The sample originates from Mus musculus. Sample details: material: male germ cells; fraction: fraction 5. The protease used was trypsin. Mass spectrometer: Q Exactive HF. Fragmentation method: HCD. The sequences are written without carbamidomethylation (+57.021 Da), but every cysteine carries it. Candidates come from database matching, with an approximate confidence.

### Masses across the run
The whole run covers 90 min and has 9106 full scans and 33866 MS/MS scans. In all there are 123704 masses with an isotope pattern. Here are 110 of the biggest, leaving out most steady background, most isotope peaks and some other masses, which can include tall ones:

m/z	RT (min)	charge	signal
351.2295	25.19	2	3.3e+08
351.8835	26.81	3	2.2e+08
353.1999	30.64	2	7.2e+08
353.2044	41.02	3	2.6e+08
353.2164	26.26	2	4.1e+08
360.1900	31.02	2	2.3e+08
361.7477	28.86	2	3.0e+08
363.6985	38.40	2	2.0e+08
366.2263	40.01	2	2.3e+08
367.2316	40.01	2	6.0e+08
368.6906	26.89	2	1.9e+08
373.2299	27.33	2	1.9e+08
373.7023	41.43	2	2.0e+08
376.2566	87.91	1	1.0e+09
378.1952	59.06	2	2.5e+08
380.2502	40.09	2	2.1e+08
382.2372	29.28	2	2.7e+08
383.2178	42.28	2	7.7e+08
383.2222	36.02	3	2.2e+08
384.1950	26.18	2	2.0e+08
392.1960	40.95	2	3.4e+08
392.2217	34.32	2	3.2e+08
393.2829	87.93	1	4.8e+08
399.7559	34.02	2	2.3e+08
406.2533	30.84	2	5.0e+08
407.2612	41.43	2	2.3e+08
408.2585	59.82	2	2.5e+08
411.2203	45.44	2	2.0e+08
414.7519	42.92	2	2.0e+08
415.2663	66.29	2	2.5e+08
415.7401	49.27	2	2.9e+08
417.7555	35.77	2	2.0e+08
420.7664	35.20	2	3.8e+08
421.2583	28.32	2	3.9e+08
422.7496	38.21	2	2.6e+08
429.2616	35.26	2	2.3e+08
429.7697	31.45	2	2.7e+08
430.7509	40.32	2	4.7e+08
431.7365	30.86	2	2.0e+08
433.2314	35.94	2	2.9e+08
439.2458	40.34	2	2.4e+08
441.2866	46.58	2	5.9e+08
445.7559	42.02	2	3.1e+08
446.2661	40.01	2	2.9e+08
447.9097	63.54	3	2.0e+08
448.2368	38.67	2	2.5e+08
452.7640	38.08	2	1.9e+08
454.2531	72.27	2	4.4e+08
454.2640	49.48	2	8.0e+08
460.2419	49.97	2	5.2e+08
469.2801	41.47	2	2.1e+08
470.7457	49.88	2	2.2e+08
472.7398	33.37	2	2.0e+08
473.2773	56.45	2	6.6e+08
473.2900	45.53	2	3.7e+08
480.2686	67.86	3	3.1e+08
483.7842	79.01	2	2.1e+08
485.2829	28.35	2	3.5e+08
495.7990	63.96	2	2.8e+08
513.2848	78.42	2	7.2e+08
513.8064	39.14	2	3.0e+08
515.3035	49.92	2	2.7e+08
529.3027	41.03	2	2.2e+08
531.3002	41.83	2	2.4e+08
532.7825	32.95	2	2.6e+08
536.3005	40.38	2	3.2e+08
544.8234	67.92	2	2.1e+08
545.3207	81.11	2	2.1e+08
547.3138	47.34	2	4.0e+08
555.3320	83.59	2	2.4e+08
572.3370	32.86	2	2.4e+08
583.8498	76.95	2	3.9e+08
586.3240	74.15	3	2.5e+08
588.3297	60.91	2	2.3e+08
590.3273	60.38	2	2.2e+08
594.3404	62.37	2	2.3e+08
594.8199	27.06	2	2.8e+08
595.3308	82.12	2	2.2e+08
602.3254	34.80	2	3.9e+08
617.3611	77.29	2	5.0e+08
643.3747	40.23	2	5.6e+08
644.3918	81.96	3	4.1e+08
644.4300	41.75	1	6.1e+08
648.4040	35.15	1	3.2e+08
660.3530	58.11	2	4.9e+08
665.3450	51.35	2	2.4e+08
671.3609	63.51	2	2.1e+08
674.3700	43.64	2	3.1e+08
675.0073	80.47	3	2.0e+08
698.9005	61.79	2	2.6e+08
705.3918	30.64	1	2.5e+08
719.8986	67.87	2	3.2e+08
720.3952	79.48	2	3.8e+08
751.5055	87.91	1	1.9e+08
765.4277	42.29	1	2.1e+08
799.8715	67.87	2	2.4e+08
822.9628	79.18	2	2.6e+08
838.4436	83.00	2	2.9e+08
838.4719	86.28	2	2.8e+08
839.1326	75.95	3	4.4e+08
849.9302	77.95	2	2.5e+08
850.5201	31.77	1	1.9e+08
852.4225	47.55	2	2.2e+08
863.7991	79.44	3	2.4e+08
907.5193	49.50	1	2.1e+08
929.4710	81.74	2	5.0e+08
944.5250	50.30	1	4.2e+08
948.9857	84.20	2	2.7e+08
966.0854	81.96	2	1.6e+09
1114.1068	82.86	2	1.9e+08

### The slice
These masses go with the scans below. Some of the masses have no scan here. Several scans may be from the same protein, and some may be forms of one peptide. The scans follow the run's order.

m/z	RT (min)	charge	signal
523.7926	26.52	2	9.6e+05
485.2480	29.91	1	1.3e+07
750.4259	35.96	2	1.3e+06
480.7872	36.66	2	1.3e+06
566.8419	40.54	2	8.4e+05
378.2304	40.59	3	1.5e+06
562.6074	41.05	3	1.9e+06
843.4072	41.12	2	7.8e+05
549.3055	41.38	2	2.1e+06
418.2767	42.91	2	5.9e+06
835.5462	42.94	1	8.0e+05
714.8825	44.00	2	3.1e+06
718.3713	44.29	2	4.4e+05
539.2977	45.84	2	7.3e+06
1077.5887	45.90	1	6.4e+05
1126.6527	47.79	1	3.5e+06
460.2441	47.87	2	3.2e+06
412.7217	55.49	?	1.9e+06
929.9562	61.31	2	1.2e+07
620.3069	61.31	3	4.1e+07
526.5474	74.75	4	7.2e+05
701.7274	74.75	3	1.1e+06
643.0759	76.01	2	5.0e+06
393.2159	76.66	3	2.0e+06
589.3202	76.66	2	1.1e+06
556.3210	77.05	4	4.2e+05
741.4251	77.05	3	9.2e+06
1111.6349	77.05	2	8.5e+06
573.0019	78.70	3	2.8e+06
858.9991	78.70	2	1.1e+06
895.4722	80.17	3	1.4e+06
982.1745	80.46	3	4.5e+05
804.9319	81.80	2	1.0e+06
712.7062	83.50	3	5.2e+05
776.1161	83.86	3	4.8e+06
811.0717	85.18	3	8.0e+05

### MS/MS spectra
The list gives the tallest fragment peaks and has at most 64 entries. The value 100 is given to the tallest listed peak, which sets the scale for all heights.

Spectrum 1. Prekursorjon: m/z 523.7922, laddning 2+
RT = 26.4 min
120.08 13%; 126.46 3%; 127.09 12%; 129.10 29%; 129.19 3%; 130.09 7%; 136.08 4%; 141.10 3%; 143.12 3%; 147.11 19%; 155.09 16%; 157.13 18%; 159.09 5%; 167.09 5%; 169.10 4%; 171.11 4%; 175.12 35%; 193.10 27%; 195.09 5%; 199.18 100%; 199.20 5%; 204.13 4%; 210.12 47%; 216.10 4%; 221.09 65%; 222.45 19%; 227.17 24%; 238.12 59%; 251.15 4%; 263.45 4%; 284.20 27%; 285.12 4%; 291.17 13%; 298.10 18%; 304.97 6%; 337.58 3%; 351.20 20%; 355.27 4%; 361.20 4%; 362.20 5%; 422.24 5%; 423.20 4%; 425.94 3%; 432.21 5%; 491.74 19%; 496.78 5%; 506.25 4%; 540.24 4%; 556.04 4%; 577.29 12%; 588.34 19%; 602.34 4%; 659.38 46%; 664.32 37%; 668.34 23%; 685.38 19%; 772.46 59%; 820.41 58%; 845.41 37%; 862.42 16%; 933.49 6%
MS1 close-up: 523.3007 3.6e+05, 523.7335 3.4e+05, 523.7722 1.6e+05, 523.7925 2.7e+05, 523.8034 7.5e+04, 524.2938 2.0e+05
Leading candidate: LIGVSGGTASGK
How sure: 99%
Could also be: none
Peak annotations: 199.18 a_2+ | 820.41 y_10+ | 664.32 y_8+ | 129.10 y_1-H2O+ | 284.20 b_3+ | 227.17 b_2+ | 147.11 y_1+ | 291.17 y_3+ | 577.29 y_7+ | 130.09 y_1-NH3+ | 362.20 y_4+ | 216.10 internal GGT | 204.13 y_2+

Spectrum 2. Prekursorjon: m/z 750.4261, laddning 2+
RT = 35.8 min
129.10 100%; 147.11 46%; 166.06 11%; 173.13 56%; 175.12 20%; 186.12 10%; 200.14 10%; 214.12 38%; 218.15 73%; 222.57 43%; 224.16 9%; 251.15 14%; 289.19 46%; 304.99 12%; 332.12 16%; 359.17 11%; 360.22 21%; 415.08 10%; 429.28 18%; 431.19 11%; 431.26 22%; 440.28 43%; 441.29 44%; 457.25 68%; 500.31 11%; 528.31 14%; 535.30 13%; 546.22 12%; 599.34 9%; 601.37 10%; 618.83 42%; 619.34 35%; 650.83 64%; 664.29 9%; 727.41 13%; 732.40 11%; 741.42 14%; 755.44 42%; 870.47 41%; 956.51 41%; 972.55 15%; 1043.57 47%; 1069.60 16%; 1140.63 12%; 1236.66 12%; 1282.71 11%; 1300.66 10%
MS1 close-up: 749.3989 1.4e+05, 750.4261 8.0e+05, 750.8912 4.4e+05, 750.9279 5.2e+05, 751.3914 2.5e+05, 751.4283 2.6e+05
Leading candidate: KGTGIAAQTAGIAAAAK
How sure: 99%
Could also be: none
Peak annotations: 129.10 y_1-H2O+ | 218.15 y_2+ | 1043.57 y_12+ | 147.11 y_1+ | 289.19 y_3+ | 755.44 y_9-H2O+ | 956.51 b_11+ | 214.12 internal AAA | 431.26 y_5+ | 360.22 y_4+ | 1069.60 b_12+ | 972.55 y_11+ | 528.31 b_6+ | 741.42 parent-H2O++ | 535.30 b_12++ | 727.41 b_8+ | 1140.63 b_13+ | 1282.71 b_15+ | 200.14 y_2-H2O+ | 186.12 b_2+ | 601.37 y_7+ | 599.34 b_7+

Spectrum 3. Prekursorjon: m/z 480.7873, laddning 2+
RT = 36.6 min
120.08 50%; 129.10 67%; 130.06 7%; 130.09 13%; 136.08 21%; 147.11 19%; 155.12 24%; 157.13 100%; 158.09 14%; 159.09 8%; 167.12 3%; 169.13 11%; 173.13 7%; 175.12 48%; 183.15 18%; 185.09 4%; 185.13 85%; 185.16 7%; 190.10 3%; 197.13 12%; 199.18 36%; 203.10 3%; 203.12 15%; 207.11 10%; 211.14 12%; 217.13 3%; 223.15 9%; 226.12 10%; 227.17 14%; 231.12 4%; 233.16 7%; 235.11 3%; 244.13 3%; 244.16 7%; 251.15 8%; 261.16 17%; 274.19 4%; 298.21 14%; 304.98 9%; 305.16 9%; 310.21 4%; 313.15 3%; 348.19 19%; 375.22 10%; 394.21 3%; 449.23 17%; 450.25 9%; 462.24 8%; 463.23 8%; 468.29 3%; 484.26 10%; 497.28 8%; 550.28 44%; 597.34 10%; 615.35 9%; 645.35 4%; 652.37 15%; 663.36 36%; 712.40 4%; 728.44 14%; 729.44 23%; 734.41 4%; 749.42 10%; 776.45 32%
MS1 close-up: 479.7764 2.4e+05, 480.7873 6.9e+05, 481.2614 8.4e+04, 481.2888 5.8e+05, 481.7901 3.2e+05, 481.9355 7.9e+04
Leading candidate: ALLLTTSNK
How sure: 99%
Could also be: none
Peak annotations: 157.13 a_2+ | 185.13 b_2+ | 129.10 y_1-H2O+ | 550.28 y_5+ | 663.36 y_6+ | 776.45 y_7+ | 348.19 y_3+ | 147.11 y_1+ | 449.23 y_4+ | 261.16 y_2+ | 298.21 b_3+ | 130.09 y_1-NH3+ | 645.35 y_6-H2O+ | 244.13 y_2-NH3+ | 167.12 b_2-H2O+

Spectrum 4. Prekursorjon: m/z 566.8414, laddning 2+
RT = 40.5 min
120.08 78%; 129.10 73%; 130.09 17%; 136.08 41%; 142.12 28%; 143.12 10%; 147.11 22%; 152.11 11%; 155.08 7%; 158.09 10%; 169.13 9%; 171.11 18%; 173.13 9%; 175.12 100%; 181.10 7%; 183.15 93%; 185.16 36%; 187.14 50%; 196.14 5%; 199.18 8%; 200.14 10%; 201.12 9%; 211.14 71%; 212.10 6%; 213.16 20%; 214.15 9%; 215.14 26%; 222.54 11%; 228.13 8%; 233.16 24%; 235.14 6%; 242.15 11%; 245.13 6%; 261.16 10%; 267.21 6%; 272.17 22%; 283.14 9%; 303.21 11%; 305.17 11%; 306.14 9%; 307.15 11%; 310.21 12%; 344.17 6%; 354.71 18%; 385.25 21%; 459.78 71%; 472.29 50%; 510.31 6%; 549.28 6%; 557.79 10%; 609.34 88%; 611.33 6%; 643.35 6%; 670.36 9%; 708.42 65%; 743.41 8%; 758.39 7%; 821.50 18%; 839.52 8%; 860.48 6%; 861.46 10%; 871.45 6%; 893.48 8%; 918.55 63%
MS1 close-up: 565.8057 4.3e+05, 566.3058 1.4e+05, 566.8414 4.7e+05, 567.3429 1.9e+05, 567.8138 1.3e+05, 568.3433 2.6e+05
Leading candidate: LTPIVHSPLR
How sure: 99%
Could also be: none
Peak annotations: 175.12 y_1+ | 183.15 internal PI-CO | 609.34 y_5+ | 211.14 internal PI | 459.78 y_8++ | 708.42 y_6+ | 918.55 y_8+ | 472.29 y_4+ | 187.14 a_2+ | 185.16 internal IV-CO | 215.14 b_2+ | 385.25 y_3+ | 213.16 internal IV | 821.50 y_7+ | 354.71 y_6++ | 310.21 internal PIV | 305.17 y_5++ | 158.09 y_1-NH3+ | 510.31 y_9++

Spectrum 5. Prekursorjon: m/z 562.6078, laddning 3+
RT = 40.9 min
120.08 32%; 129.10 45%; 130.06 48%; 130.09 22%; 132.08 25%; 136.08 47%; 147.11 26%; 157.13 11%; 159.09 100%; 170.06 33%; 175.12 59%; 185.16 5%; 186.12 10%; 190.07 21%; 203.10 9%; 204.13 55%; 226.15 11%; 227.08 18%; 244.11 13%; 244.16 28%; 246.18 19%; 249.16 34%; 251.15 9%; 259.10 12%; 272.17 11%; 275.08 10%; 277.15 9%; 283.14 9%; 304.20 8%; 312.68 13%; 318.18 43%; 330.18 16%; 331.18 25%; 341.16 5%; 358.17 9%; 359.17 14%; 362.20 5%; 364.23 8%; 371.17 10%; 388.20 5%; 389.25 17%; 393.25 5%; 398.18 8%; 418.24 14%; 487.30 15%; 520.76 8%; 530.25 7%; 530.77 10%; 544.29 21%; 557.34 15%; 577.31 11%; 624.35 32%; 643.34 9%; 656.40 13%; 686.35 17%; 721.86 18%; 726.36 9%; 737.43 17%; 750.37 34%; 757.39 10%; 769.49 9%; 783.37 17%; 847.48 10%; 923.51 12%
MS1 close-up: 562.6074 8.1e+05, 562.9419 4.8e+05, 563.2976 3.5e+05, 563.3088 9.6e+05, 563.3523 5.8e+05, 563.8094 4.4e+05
Leading candidate: WGASMITRPQGNPDR
How sure: 99%
Could also be: none
Peak annotations: 159.09 W immonium | 175.12 y_1+ | 750.37 y_14++ | 721.86 y_13++ | 686.35 y_12++ | 783.37 y_7+ | 244.11 b_2+ | 577.31 y_10++ | 283.14 internal PQG | 520.76 y_9++

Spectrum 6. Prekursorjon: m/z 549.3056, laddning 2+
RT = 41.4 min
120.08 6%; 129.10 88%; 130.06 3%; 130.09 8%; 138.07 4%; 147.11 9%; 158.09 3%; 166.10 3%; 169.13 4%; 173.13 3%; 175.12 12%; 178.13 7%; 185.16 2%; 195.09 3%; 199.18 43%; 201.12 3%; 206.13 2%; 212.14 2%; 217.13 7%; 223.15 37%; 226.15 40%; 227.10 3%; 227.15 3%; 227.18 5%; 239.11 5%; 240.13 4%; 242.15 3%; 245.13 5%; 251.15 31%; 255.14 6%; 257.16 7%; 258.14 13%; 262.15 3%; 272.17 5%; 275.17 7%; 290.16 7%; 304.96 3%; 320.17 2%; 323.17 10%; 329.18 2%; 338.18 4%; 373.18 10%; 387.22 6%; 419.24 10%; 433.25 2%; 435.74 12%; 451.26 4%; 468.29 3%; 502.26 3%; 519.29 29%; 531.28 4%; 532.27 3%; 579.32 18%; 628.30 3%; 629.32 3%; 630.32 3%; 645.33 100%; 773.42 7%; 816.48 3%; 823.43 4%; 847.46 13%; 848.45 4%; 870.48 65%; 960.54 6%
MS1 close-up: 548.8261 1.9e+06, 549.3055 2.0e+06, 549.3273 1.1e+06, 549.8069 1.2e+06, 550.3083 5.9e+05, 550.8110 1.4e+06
Leading candidate: HLSLQPFQK
How sure: 99%
Could also be: none
Peak annotations: 129.10 y_1-H2O+ | 223.15 a_2+ | 251.15 b_2+ | 519.29 y_4+ | 579.32 b_5+ | 847.46 y_7+ | 258.14 y_2-NH3+ | 373.18 internal QPF | 147.11 y_1+ | 130.09 y_1-NH3+ | 217.13 b_4-H2O++ | 275.17 y_2+ | 257.16 y_2-H2O+ | 290.16 b_5++ | 120.08 F immonium | 960.54 y_8+ | 451.26 b_4+ | 338.18 b_3+ | 823.43 b_7+ | 502.26 y_4-NH3+ | 630.32 y_5-NH3+ | 320.17 b_3-H2O+ | 329.18 internal SLQ | 433.25 b_4-H2O+
Likely interfering peptide: IIPKPEFPR (2+, m/z 548.83): 175.12 y_1+ | 272.17 y_2+ | 419.24 y_3+ | 645.33 y_5+ | 773.42 y_6+ | 870.48 y_7+

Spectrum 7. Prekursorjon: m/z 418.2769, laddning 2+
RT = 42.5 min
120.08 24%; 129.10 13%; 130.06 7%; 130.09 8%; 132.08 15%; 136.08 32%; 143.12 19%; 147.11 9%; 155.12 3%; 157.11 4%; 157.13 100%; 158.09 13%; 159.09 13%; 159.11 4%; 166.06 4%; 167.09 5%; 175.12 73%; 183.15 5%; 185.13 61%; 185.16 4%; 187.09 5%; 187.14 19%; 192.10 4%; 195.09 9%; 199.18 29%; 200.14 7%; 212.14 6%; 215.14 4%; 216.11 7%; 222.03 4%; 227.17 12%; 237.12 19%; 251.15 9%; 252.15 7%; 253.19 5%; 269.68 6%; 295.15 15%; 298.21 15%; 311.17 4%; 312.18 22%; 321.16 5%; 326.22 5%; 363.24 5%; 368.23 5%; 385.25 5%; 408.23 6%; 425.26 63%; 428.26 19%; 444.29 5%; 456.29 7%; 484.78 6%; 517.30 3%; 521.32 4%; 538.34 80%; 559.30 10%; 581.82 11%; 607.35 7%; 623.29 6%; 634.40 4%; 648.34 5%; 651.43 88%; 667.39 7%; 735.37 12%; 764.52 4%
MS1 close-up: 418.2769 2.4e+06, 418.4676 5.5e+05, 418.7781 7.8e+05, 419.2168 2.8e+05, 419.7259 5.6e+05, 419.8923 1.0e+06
Leading candidate: ALLLLHR
How sure: 95%
Could also be: none
Peak annotations: 157.13 a_2+ | 651.43 y_5+ | 538.34 y_4+ | 175.12 y_1+ | 425.26 y_3+ | 185.13 b_2+ | 199.18 internal LL-CO | 312.18 y_2+ | 298.21 b_3+ | 295.15 y_2-NH3+ | 158.09 y_1-NH3+ | 227.17 internal LL | 251.15 internal LH | 408.23 y_3-NH3+ | 269.68 y_4++ | 326.22 y_5++ | 634.40 y_5-NH3+ | 764.52 y_6+ | 521.32 y_4-NH3+ | 157.11 y_1-H2O+

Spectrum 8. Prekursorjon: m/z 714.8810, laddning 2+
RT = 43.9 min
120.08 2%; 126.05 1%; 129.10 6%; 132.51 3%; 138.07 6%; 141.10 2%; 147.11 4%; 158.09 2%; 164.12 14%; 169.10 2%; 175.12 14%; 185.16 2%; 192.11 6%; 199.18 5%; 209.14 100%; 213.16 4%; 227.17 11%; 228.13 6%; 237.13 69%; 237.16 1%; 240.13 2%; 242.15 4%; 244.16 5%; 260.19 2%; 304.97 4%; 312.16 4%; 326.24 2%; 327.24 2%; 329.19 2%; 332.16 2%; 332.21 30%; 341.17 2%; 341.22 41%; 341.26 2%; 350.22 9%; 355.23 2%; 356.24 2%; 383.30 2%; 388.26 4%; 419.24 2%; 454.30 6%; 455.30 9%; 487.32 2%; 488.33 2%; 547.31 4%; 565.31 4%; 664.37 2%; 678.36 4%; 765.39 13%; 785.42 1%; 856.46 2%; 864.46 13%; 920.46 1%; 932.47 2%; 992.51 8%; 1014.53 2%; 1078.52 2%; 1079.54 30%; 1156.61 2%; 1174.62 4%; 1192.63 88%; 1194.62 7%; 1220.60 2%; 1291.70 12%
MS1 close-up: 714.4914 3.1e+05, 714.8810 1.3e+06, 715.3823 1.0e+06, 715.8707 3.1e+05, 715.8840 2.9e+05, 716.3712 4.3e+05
Leading candidate: HVLSQVSMTTGLR
How sure: 99%
Could also be: none
Peak annotations: 209.14 a_2+ | 1192.63 y_11+ | 237.13 b_2+ | 332.21 b_3-H2O+ | 1079.54 y_10+ | 175.12 y_1+ | 765.39 y_7+ | 864.46 y_8+ | 1291.70 y_12+ | 350.22 b_3+ | 992.51 y_9+ | 228.13 internal QV | 565.31 b_5+ | 1174.62 y_11-H2O+ | 678.36 y_6+ | 213.16 internal VL | 419.24 b_4-H2O+ | 185.16 internal VL-CO | 664.37 b_6+ | 158.09 y_1-NH3+

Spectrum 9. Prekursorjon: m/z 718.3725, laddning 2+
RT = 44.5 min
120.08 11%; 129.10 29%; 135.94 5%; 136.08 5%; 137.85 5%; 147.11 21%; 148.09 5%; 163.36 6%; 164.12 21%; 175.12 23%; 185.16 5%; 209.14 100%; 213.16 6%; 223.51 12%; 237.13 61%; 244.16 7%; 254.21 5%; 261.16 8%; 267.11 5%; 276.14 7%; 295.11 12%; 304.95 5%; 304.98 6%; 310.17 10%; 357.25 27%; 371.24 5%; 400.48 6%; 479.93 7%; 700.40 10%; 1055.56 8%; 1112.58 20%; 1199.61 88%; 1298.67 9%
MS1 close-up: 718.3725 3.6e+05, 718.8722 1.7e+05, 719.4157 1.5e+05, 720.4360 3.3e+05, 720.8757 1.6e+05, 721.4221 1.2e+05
Leading candidate: HVSGPWSTVNPVR
How sure: 99%
Could also be: none
Peak annotations: 209.14 a_2+ | 1199.61 y_11+ | 237.13 b_2+ | 175.12 y_1+ | 1112.58 y_10+ | 1298.67 y_12+ | 1055.56 y_9+ | 371.24 y_3+

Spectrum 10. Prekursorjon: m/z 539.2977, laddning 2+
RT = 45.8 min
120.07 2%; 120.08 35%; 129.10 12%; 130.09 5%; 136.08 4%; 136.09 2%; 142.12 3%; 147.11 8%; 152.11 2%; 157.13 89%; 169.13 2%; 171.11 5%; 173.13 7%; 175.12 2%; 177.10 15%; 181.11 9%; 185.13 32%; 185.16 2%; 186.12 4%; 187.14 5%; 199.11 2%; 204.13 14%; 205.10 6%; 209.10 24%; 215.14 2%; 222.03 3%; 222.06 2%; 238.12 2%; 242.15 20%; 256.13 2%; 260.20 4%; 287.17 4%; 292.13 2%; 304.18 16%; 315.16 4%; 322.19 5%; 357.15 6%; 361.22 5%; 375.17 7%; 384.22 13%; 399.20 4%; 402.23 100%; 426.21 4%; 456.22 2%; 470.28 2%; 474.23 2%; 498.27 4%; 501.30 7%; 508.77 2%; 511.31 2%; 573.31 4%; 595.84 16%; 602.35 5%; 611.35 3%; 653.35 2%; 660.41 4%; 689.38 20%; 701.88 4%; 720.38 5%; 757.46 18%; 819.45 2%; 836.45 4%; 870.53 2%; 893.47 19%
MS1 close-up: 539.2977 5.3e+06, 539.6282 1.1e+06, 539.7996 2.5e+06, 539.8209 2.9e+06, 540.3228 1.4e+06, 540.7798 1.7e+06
Leading candidate: ALGFSTVPTGK
How sure: 99%
Could also be: none
Peak annotations: 402.23 y_4+ | 157.13 a_2+ | 120.08 F immonium | 185.13 b_2+ | 242.15 b_3+ | 689.38 y_7+ | 893.47 y_9+ | 177.10 internal GF-CO | 204.13 y_2+ | 384.22 y_4-H2O+ | 129.10 y_1-H2O+ | 147.11 y_1+ | 501.30 y_5+ | 205.10 internal GF | 130.09 y_1-NH3+ | 171.11 internal LG | 602.35 y_6+ | 287.17 y_3-H2O+ | 186.12 y_2-H2O+ | 836.45 y_8+ | 199.11 internal PT | 292.13 internal GFS | 256.13 internal PTG | 238.12 internal PTG-H2O

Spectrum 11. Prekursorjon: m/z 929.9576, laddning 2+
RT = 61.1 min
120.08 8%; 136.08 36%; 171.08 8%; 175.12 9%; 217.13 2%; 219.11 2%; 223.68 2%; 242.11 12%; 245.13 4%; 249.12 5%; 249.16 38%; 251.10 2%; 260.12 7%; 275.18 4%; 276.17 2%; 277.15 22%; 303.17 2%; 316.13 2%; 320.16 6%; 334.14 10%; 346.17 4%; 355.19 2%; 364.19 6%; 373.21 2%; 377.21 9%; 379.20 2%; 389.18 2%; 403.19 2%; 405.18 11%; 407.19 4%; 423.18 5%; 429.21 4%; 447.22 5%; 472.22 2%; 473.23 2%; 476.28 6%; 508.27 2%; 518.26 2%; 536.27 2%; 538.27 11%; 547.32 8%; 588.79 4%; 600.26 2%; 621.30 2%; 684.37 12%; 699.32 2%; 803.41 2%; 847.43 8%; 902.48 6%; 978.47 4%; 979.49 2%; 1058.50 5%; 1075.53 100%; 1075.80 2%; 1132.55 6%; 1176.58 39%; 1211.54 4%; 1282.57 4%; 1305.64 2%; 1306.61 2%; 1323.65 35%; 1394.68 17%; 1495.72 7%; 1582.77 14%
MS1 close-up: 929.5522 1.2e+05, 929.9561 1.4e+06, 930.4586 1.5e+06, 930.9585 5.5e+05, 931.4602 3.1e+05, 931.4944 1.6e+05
Leading candidate: IYSTAFTPMYHAVTTR
How sure: 99%
Could also be: none
Peak annotations: 1075.53 y_9+ | 1176.58 y_10+ | 249.16 a_2+ | 136.08 Y immonium | 1323.65 y_11+ | 277.15 b_2+ | 1394.68 y_12+ | 1582.77 y_14+ | 684.37 y_6+ | 242.11 internal STA-H2O | 538.27 y_9++ | 377.21 y_3+ | 175.12 y_1+ | 120.08 F immonium | 847.43 y_7+ | 547.32 y_5+ | 1495.72 y_13+ | 260.12 internal STA | 320.16 internal TAF | 364.19 b_3+ | 476.28 y_4+ | 423.18 internal YSTA | 447.22 b_4-H2O+ | 249.12 internal FT | 1058.50 y_9-NH3+ | 346.17 b_3-H2O+ | 588.79 y_10++ | 407.19 internal STAF | 978.47 y_8+ | 219.11 internal AF | 373.21 internal AVTT | 251.10 internal YS | 699.32 internal PMYHAV | 518.26 b_5-H2O+ | 536.27 b_5+ | 276.17 y_2+ | 600.26 internal PMYHA | 1306.61 y_11-NH3+ | 1305.64 y_11-H2O+

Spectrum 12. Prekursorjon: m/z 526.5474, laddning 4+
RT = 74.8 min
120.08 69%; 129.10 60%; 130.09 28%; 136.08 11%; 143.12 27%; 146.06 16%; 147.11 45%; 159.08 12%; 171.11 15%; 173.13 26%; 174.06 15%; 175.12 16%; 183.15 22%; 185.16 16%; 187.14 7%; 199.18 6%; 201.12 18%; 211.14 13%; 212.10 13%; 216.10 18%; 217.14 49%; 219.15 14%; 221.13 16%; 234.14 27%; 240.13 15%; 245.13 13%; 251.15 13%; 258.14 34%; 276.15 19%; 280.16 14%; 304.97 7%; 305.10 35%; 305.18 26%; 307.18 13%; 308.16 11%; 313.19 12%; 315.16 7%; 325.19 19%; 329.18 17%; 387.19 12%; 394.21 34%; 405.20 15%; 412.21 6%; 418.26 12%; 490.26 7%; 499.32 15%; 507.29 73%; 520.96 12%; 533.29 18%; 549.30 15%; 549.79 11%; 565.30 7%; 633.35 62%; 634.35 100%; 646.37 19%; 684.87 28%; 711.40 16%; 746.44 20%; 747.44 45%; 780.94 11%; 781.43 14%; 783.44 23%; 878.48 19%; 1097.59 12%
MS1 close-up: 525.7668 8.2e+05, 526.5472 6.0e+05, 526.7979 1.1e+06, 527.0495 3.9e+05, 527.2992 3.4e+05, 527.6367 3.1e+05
Leading candidate: NPLSLPLTGLSNLHLKEEK
How sure: 99%
Could also be: none
Peak annotations: 634.35 y_11++ | 507.29 b_5-H2O+ | 129.10 y_1-H2O+ | 147.11 y_1+ | 258.14 y_2-H2O+ | 394.21 b_4-H2O+ | 684.87 y_12++ | 130.09 y_1-NH3+ | 783.44 y_6+ | 325.19 b_3+ | 276.15 y_2+ | 646.37 y_5+ | 533.29 y_4+ | 549.30 y_9++ | 405.20 y_3+ | 781.43 y_14-NH3++ | 212.10 b_2+ | 307.18 b_3-H2O+ | 387.19 y_3-H2O+ | 1097.59 y_9+ | 308.16 b_3-NH3+ | 780.94 y_14-H2O++ | 315.16 internal LSN

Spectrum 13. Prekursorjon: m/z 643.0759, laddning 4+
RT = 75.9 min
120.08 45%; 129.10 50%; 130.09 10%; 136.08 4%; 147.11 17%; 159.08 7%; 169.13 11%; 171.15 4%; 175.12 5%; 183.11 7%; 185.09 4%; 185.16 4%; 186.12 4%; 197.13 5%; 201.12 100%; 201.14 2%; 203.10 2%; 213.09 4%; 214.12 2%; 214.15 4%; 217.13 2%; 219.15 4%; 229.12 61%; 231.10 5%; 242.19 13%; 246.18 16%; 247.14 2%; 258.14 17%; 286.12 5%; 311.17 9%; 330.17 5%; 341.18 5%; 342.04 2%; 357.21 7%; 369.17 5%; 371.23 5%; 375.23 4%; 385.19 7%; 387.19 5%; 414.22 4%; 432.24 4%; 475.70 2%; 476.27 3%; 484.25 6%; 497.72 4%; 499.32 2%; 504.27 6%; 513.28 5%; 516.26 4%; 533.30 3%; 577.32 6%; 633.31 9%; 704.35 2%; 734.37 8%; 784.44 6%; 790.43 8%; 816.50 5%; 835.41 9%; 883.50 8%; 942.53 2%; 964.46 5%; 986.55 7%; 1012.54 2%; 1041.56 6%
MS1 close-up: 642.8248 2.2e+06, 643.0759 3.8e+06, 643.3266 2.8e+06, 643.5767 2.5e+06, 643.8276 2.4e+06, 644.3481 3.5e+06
Leading candidate: not identified

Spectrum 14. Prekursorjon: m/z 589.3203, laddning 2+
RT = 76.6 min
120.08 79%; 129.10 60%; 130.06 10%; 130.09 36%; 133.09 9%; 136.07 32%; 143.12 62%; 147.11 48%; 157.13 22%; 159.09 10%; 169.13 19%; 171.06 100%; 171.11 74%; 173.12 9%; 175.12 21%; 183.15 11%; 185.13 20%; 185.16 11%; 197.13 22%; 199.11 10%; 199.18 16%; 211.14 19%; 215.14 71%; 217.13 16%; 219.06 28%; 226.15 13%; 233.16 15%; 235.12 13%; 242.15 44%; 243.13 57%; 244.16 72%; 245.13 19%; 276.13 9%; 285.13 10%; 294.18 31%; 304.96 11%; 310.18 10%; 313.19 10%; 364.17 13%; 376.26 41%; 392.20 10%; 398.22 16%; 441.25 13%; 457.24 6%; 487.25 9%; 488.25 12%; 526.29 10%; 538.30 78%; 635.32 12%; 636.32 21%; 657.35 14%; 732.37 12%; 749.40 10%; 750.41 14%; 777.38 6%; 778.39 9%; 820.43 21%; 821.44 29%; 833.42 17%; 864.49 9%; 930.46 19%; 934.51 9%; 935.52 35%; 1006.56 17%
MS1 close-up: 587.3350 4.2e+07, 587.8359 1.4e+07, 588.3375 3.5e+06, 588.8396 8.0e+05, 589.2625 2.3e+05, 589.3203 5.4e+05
Leading candidate: LELFHPFFK
How sure: 99%
Could also be: none
Peak annotations: 120.08 F immonium | 538.30 y_4+ | 215.14 a_2+ | 129.10 y_1-H2O+ | 243.13 b_2+ | 147.11 y_1+ | 130.09 y_1-NH3+ | 935.52 y_7+ | 294.18 y_2+ | 398.22 internal LFH | 441.25 y_3+ | 392.20 internal PFF

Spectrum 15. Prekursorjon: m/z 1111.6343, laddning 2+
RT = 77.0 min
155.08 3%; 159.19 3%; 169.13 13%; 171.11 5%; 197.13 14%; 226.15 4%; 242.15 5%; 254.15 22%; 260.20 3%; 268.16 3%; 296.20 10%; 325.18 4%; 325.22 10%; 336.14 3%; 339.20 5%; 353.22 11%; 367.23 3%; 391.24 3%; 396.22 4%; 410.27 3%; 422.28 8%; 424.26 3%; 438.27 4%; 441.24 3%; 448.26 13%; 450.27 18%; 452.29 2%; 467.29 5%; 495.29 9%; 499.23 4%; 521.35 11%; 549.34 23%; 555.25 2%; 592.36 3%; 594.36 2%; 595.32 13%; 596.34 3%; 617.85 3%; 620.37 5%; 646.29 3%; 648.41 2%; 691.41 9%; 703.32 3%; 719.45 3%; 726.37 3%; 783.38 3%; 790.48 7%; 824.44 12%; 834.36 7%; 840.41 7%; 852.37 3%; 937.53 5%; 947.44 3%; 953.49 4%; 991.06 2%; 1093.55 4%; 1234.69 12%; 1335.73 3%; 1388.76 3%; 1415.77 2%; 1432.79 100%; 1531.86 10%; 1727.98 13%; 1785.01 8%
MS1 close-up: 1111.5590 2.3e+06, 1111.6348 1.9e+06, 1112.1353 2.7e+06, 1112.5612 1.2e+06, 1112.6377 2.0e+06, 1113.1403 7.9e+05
Leading candidate: VAAPVGPVVPTPTVLPMGAPVPR
How sure: 99%
Could also be: none
Peak annotations: 1432.79 y_14+ | 549.34 internal PVGPVV | 254.15 internal PVG | 450.27 internal PVGPV | 197.13 internal PV | 169.13 internal PV-CO | 1727.98 y_17+ | 824.44 y_8+ | 1234.69 y_12+ | 353.22 internal VGPV | 1531.86 y_15+ | 296.20 internal PVV | 495.29 b_6+ | 691.41 b_8+ | 1785.01 y_18+ | 790.48 b_9+ | 339.20 b_4+ | 171.11 b_2+ | 467.29 a_6+ | 242.15 b_3+ | 937.53 y_9+ | 438.27 b_5+ | 155.08 internal GP | 617.85 y_12++ | 410.27 a_5+ | 1335.73 y_13+ | 1415.77 y_14-NH3+ | 991.06 y_20++

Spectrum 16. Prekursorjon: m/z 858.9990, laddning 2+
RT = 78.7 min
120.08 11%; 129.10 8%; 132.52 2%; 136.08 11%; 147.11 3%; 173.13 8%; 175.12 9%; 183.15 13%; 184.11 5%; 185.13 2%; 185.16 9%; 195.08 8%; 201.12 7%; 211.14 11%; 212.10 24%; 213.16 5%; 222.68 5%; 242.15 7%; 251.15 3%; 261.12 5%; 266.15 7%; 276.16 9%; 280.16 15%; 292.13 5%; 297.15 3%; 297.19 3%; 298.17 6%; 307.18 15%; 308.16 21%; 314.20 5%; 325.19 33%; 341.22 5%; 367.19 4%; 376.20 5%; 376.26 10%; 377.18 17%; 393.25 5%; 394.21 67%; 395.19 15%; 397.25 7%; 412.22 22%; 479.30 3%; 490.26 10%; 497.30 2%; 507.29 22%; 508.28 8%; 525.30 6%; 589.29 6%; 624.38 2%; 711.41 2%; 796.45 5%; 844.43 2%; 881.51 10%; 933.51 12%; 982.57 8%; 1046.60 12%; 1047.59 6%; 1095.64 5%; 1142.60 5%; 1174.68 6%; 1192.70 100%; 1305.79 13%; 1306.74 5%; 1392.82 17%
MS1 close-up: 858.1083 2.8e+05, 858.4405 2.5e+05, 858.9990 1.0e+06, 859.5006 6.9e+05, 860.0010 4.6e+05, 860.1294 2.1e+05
Against scan 12, this peptide measures about 386.18 Da lighter. Shared peaks include that scan's b_2+, b_3+ and y_1+. Moved by the same mass: that scan's y_6+ to 397.25 (y_3+ here), y_9+ to 711.41 (y_6+ here).
Leading candidate: NPLSLPLTGLSNLHLK
How sure: 99%
Could also be: none
Peak annotations: 1192.70 y_11+ | 394.21 b_4-H2O+ | 325.19 b_3+ | 212.10 b_2+ | 507.29 b_5-H2O+ | 412.22 b_4+ | 308.16 b_3-NH3+ | 1392.82 y_13+ | 395.19 b_4-NH3+ | 307.18 b_3-H2O+ | 280.16 internal PLS-H2O | 1305.79 y_12+ | 183.15 internal PL-CO | 211.14 internal PL | 881.51 y_8+ | 129.10 y_1-H2O+ | 173.13 internal LS-CO | 982.57 y_9+ | 195.08 b_2-NH3+ | 201.12 internal LS | 397.25 y_3+ | 298.17 internal PLS | 1174.68 y_11-H2O+ | 525.30 b_5+ | 184.11 a_2+ | 314.20 internal LSL | 1095.64 y_10+ | 251.15 internal LH | 147.11 y_1+ | 297.19 a_3+ | 711.41 y_6+ | 624.38 y_5+

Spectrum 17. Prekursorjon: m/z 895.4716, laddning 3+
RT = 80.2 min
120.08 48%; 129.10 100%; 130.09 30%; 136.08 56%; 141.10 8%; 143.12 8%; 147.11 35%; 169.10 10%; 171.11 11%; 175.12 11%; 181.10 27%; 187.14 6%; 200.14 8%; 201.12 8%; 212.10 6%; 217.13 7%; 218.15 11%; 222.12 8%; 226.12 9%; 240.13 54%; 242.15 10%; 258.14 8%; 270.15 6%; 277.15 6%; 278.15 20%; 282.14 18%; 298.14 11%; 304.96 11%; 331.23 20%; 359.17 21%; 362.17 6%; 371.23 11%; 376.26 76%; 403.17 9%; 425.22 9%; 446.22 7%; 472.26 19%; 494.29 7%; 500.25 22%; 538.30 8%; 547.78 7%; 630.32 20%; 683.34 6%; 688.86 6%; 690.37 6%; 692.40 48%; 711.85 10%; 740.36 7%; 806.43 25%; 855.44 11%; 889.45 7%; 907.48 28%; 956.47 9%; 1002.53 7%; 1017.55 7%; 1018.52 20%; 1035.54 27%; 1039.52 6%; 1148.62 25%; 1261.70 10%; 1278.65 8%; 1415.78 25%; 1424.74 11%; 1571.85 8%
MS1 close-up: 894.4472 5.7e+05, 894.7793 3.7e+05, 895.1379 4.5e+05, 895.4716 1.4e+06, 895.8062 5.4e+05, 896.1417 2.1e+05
Leading candidate: none found

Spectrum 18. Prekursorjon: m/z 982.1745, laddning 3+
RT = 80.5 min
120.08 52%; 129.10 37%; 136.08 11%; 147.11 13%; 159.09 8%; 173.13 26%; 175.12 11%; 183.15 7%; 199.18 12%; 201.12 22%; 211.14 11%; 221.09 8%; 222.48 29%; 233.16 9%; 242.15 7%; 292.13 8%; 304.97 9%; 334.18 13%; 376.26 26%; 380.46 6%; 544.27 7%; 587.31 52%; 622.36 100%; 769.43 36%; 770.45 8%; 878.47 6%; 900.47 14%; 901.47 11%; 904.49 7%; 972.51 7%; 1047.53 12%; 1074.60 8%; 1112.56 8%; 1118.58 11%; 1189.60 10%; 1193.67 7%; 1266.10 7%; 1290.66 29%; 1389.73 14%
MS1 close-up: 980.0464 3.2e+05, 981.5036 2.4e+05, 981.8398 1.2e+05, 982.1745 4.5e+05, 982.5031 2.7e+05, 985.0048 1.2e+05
Leading candidate: YQVIALHSVLSTQDQAAAFMFPPPGVR selected as M+1
How sure: 90%
Could also be: none
Peak annotations: 622.36 y_6+ | 120.08 F immonium | 769.43 y_7+ | 173.13 internal LS-CO | 201.12 internal LS | 900.47 y_8+ | 1047.53 y_9+ | 175.12 y_1+ | 1118.58 y_10+ | 136.08 Y immonium | 1189.60 y_11+ | 292.13 b_2+ | 1193.67 b_11-H2O+

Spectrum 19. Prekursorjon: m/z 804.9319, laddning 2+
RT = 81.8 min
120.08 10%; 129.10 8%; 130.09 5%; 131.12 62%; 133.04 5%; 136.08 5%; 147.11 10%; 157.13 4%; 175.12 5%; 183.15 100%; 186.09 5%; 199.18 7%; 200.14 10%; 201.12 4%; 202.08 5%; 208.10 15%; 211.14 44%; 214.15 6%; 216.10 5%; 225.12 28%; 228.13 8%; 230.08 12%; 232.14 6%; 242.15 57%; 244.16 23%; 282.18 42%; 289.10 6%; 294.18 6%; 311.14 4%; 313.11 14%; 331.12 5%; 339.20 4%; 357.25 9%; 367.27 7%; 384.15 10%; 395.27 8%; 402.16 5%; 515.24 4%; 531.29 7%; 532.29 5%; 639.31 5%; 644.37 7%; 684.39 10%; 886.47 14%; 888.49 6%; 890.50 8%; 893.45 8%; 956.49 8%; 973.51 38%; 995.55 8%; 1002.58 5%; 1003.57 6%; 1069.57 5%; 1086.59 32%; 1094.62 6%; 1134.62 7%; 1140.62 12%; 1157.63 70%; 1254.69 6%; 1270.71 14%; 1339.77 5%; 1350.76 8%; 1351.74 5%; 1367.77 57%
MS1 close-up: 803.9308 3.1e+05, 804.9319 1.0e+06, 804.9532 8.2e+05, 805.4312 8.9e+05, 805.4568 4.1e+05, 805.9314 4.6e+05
Leading candidate: NN(deam)TALVSQFYLLPK
How sure: 50%
Could also be: N(deam)NTALVSQFYLLPK, 35%
These differ only in where the modification sits.
Peak annotations for the leading candidate: 244.16 y_2+ | 313.11 b_3-H2O+ | 230.08 b_2+ | 120.08 F immonium | 147.11 y_1+ | 384.15 b_4-H2O+ | 357.25 y_3+ | 995.55 y_8+ | 129.10 y_1-H2O+ | 1094.62 y_9+ | 202.08 a_2+ | 331.12 b_3+ | 402.16 b_4+ | 130.09 y_1-NH3+ | 136.08 Y immonium | 515.24 b_5+

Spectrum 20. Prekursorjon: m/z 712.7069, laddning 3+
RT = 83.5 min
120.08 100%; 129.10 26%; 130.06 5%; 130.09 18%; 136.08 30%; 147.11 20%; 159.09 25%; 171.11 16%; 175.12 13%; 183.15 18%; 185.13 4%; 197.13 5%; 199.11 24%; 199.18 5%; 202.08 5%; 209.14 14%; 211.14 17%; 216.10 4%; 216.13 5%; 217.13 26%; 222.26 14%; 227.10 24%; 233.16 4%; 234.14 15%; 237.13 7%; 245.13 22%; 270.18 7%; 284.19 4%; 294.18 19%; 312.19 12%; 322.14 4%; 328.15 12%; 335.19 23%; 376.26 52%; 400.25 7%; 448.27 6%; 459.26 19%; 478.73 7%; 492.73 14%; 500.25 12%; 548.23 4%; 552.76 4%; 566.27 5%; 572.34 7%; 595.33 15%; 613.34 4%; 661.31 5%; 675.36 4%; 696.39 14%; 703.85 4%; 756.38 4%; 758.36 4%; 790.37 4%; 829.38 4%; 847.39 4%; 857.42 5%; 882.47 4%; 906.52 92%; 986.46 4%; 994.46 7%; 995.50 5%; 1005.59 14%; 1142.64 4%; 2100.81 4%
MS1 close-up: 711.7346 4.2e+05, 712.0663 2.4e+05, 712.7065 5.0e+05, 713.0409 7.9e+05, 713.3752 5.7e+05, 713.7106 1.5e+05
Leading candidate: FPETGYLWHVPLTFITSK
How sure: 99%
Could also be: none
Peak annotations: 120.08 F immonium | 906.52 y_8+ | 136.08 Y immonium | 129.10 y_1-H2O+ | 217.13 a_2+ | 159.09 W immonium | 227.10 internal PE | 199.11 internal PE-CO | 335.19 y_3+ | 245.13 b_2+ | 147.11 y_1+ | 294.18 internal PLT-H2O | 459.26 internal PLTF | 130.09 y_1-NH3+ | 183.15 internal PL-CO | 211.14 internal PL | 234.14 y_2+ | 595.33 y_5+ | 696.39 y_6+ | 209.14 internal HV-CO | 1005.59 y_9+ | 328.15 internal PET | 312.19 internal PLT | 237.13 internal HV | 994.46 b_8+ | 572.34 internal PLTFI | 448.27 y_4+ | 566.27 b_9++ | 216.13 y_2-H2O+ | 661.31 internal PETGYL | 995.50 b_17++ | 197.13 internal VP | 1142.64 y_10+ | 548.23 internal PETGY | 790.37 b_7-H2O+ | 322.14 internal TGY

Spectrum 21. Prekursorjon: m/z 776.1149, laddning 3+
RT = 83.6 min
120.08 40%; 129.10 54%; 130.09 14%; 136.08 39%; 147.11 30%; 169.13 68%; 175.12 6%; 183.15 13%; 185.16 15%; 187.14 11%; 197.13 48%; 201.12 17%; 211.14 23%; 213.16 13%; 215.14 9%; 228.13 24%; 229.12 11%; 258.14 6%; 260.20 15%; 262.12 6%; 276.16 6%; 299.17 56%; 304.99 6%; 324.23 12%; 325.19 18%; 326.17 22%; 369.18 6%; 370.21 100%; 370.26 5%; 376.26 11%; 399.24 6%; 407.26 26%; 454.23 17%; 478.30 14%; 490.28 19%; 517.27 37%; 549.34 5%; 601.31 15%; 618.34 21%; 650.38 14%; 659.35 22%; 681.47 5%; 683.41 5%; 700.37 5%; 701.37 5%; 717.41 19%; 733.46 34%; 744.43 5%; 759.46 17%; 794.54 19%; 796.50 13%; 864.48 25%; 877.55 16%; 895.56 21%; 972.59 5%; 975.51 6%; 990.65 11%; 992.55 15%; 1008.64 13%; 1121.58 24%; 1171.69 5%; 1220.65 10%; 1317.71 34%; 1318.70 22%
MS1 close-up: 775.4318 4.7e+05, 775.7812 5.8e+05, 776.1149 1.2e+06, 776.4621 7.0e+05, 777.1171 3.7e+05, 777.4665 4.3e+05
Leading candidate: VLKPLLSGSIPVEQFVQTLEK selected as M+1
How sure: 90%
Could also be: none
Peak annotations: 129.10 y_1-H2O+ | 120.08 F immonium | 1317.71 y_11+ | 147.11 y_1+ | 864.48 y_7+ | 1121.58 y_9+ | 211.14 b_4-NH3++ | 326.17 internal PVE | 659.35 y_11++ | 895.56 b_9+ | 618.34 y_5+ | 717.41 y_6+ | 490.28 y_4+ | 454.23 internal PVEQ | 877.55 b_9-H2O+ | 601.31 y_5-NH3+ | 185.16 a_2+ | 992.55 y_8+ | 130.09 y_1-NH3+ | 1008.64 b_10+ | 213.16 b_2+ | 324.23 b_3-NH3+ | 990.65 b_10-H2O+ | 376.26 b_7++ | 1220.65 y_10+ | 975.51 y_8-NH3+ | 258.14 y_2-H2O+ | 276.16 y_2+ | 701.37 internal PVEQFV isotope | 700.37 internal PVEQFV

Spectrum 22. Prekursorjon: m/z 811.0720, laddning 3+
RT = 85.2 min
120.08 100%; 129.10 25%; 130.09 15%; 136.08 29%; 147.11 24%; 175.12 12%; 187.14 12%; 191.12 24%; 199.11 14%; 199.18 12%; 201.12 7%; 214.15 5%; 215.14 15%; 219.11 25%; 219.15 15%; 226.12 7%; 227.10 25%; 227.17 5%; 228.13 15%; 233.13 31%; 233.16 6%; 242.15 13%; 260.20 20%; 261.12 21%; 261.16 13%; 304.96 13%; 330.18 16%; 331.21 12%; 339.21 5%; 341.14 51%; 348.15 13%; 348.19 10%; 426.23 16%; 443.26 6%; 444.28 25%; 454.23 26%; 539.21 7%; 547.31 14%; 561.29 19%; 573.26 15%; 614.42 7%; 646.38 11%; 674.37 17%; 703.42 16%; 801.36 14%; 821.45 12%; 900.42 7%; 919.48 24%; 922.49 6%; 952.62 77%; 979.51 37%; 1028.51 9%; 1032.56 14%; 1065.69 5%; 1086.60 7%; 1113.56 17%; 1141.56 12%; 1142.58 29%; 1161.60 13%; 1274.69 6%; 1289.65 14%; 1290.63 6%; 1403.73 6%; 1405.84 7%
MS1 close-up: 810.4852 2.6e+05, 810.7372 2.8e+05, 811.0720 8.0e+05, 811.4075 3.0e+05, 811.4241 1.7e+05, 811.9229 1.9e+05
Leading candidate: NKSENPMVQLFYGTFLTEGVR selected as M+1
How sure: 99%
Could also be: none
Peak annotations: 120.08 F immonium | 341.14 internal ENP | 979.51 y_9+ | 136.08 Y immonium | 1142.58 y_10+ | 561.29 y_5+ | 1113.56 a_10+ | 674.37 y_6+ | 330.18 b_3+ | 573.26 b_5+ | 1289.65 y_11+ | 801.36 b_7+ | 821.45 y_7+ | 175.12 y_1+ | 1141.56 b_10+ | 331.21 y_3+ | 900.42 b_8+ | 226.12 b_2-NH3+ | 922.49 y_8+

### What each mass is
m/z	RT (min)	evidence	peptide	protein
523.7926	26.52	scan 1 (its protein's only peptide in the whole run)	LIGVSGGTASGK	Uck1 (or a close relative) (rests on one peptide)
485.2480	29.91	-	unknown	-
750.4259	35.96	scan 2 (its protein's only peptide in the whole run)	KGTGIAAQTAGIAAAAK	Mrps11 (rests on one peptide)
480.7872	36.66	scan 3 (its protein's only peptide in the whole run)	ALLLTTSNK	Tax1bp1 (rests on one peptide)
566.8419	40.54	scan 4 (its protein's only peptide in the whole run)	LTPIVHSPLR	Ppp1r13b (rests on one peptide)
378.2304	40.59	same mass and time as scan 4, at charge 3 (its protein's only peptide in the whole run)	LTPIVHSPLR	Ppp1r13b (rests on one peptide)
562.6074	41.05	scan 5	WGASMITRPQGNPDR	Pnma5
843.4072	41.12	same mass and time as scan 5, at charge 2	WGASMITRPQGNPDR	Pnma5
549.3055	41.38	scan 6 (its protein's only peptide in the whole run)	HLSLQPFQK	Rreb1 (rests on one peptide)
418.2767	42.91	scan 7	ALLLLHR	Fkbp6
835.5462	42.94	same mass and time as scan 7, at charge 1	ALLLLHR	Fkbp6
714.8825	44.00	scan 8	HVLSQVSMTTGLR	Pnma5
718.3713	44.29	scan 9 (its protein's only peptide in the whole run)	HVSGPWSTVNPVR	a variant or close relative of Rhox2a (rests on one peptide)
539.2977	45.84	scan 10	ALGFSTVPTGK	Pnma5
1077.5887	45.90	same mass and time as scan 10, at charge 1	ALGFSTVPTGK	Pnma5
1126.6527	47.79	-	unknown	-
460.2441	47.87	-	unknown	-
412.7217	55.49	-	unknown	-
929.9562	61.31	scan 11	IYSTAFTPMYHAVTTR	Gsr
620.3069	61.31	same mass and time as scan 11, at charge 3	IYSTAFTPMYHAVTTR	Gsr
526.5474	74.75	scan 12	NPLSLPLTGLSNLHLKEEK	Ddx19b
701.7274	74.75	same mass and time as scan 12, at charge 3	NPLSLPLTGLSNLHLKEEK	Ddx19b
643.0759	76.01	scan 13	unknown	-
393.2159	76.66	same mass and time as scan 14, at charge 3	LELFHPFFK	Arhgap35
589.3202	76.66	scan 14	LELFHPFFK	Arhgap35
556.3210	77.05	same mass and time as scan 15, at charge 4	VAAPVGPVVPTPTVLPMGAPVPR	Sf3b2
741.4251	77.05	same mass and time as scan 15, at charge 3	VAAPVGPVVPTPTVLPMGAPVPR	Sf3b2
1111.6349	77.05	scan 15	VAAPVGPVVPTPTVLPMGAPVPR	Sf3b2
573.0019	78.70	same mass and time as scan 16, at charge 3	NPLSLPLTGLSNLHLK	Ddx19b
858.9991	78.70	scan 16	NPLSLPLTGLSNLHLK	Ddx19b
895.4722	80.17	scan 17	unknown	-
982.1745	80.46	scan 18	YQVIALHSVLSTQDQAAAFMFPPPGVR selected as M+1	Dhx29
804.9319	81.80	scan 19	NN(deam)TALVSQFYLLPK (site uncertain)	Hcfc2
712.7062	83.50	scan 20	FPETGYLWHVPLTFITSK	Erap1
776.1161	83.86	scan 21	VLKPLLSGSIPVEQFVQTLEK selected as M+1	Ints9
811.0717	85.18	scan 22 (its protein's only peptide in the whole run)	NKSENPMVQLFYGTFLTEGVR selected as M+1	Usp28 (rests on one peptide)

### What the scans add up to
- Scans 5, 8 and 10: 3 peptides of Paraneoplastic antigen-like protein 5 (Pnma5, Q5DTT8). These scans cover residues 123-133, 292-304 and 516-530 of its 618 residues.
- Scans 12 and 16: 2 peptides of RNA helicase (Ddx19b, Q8BZY3). These scans cover residues 26-44 of its 494 residues.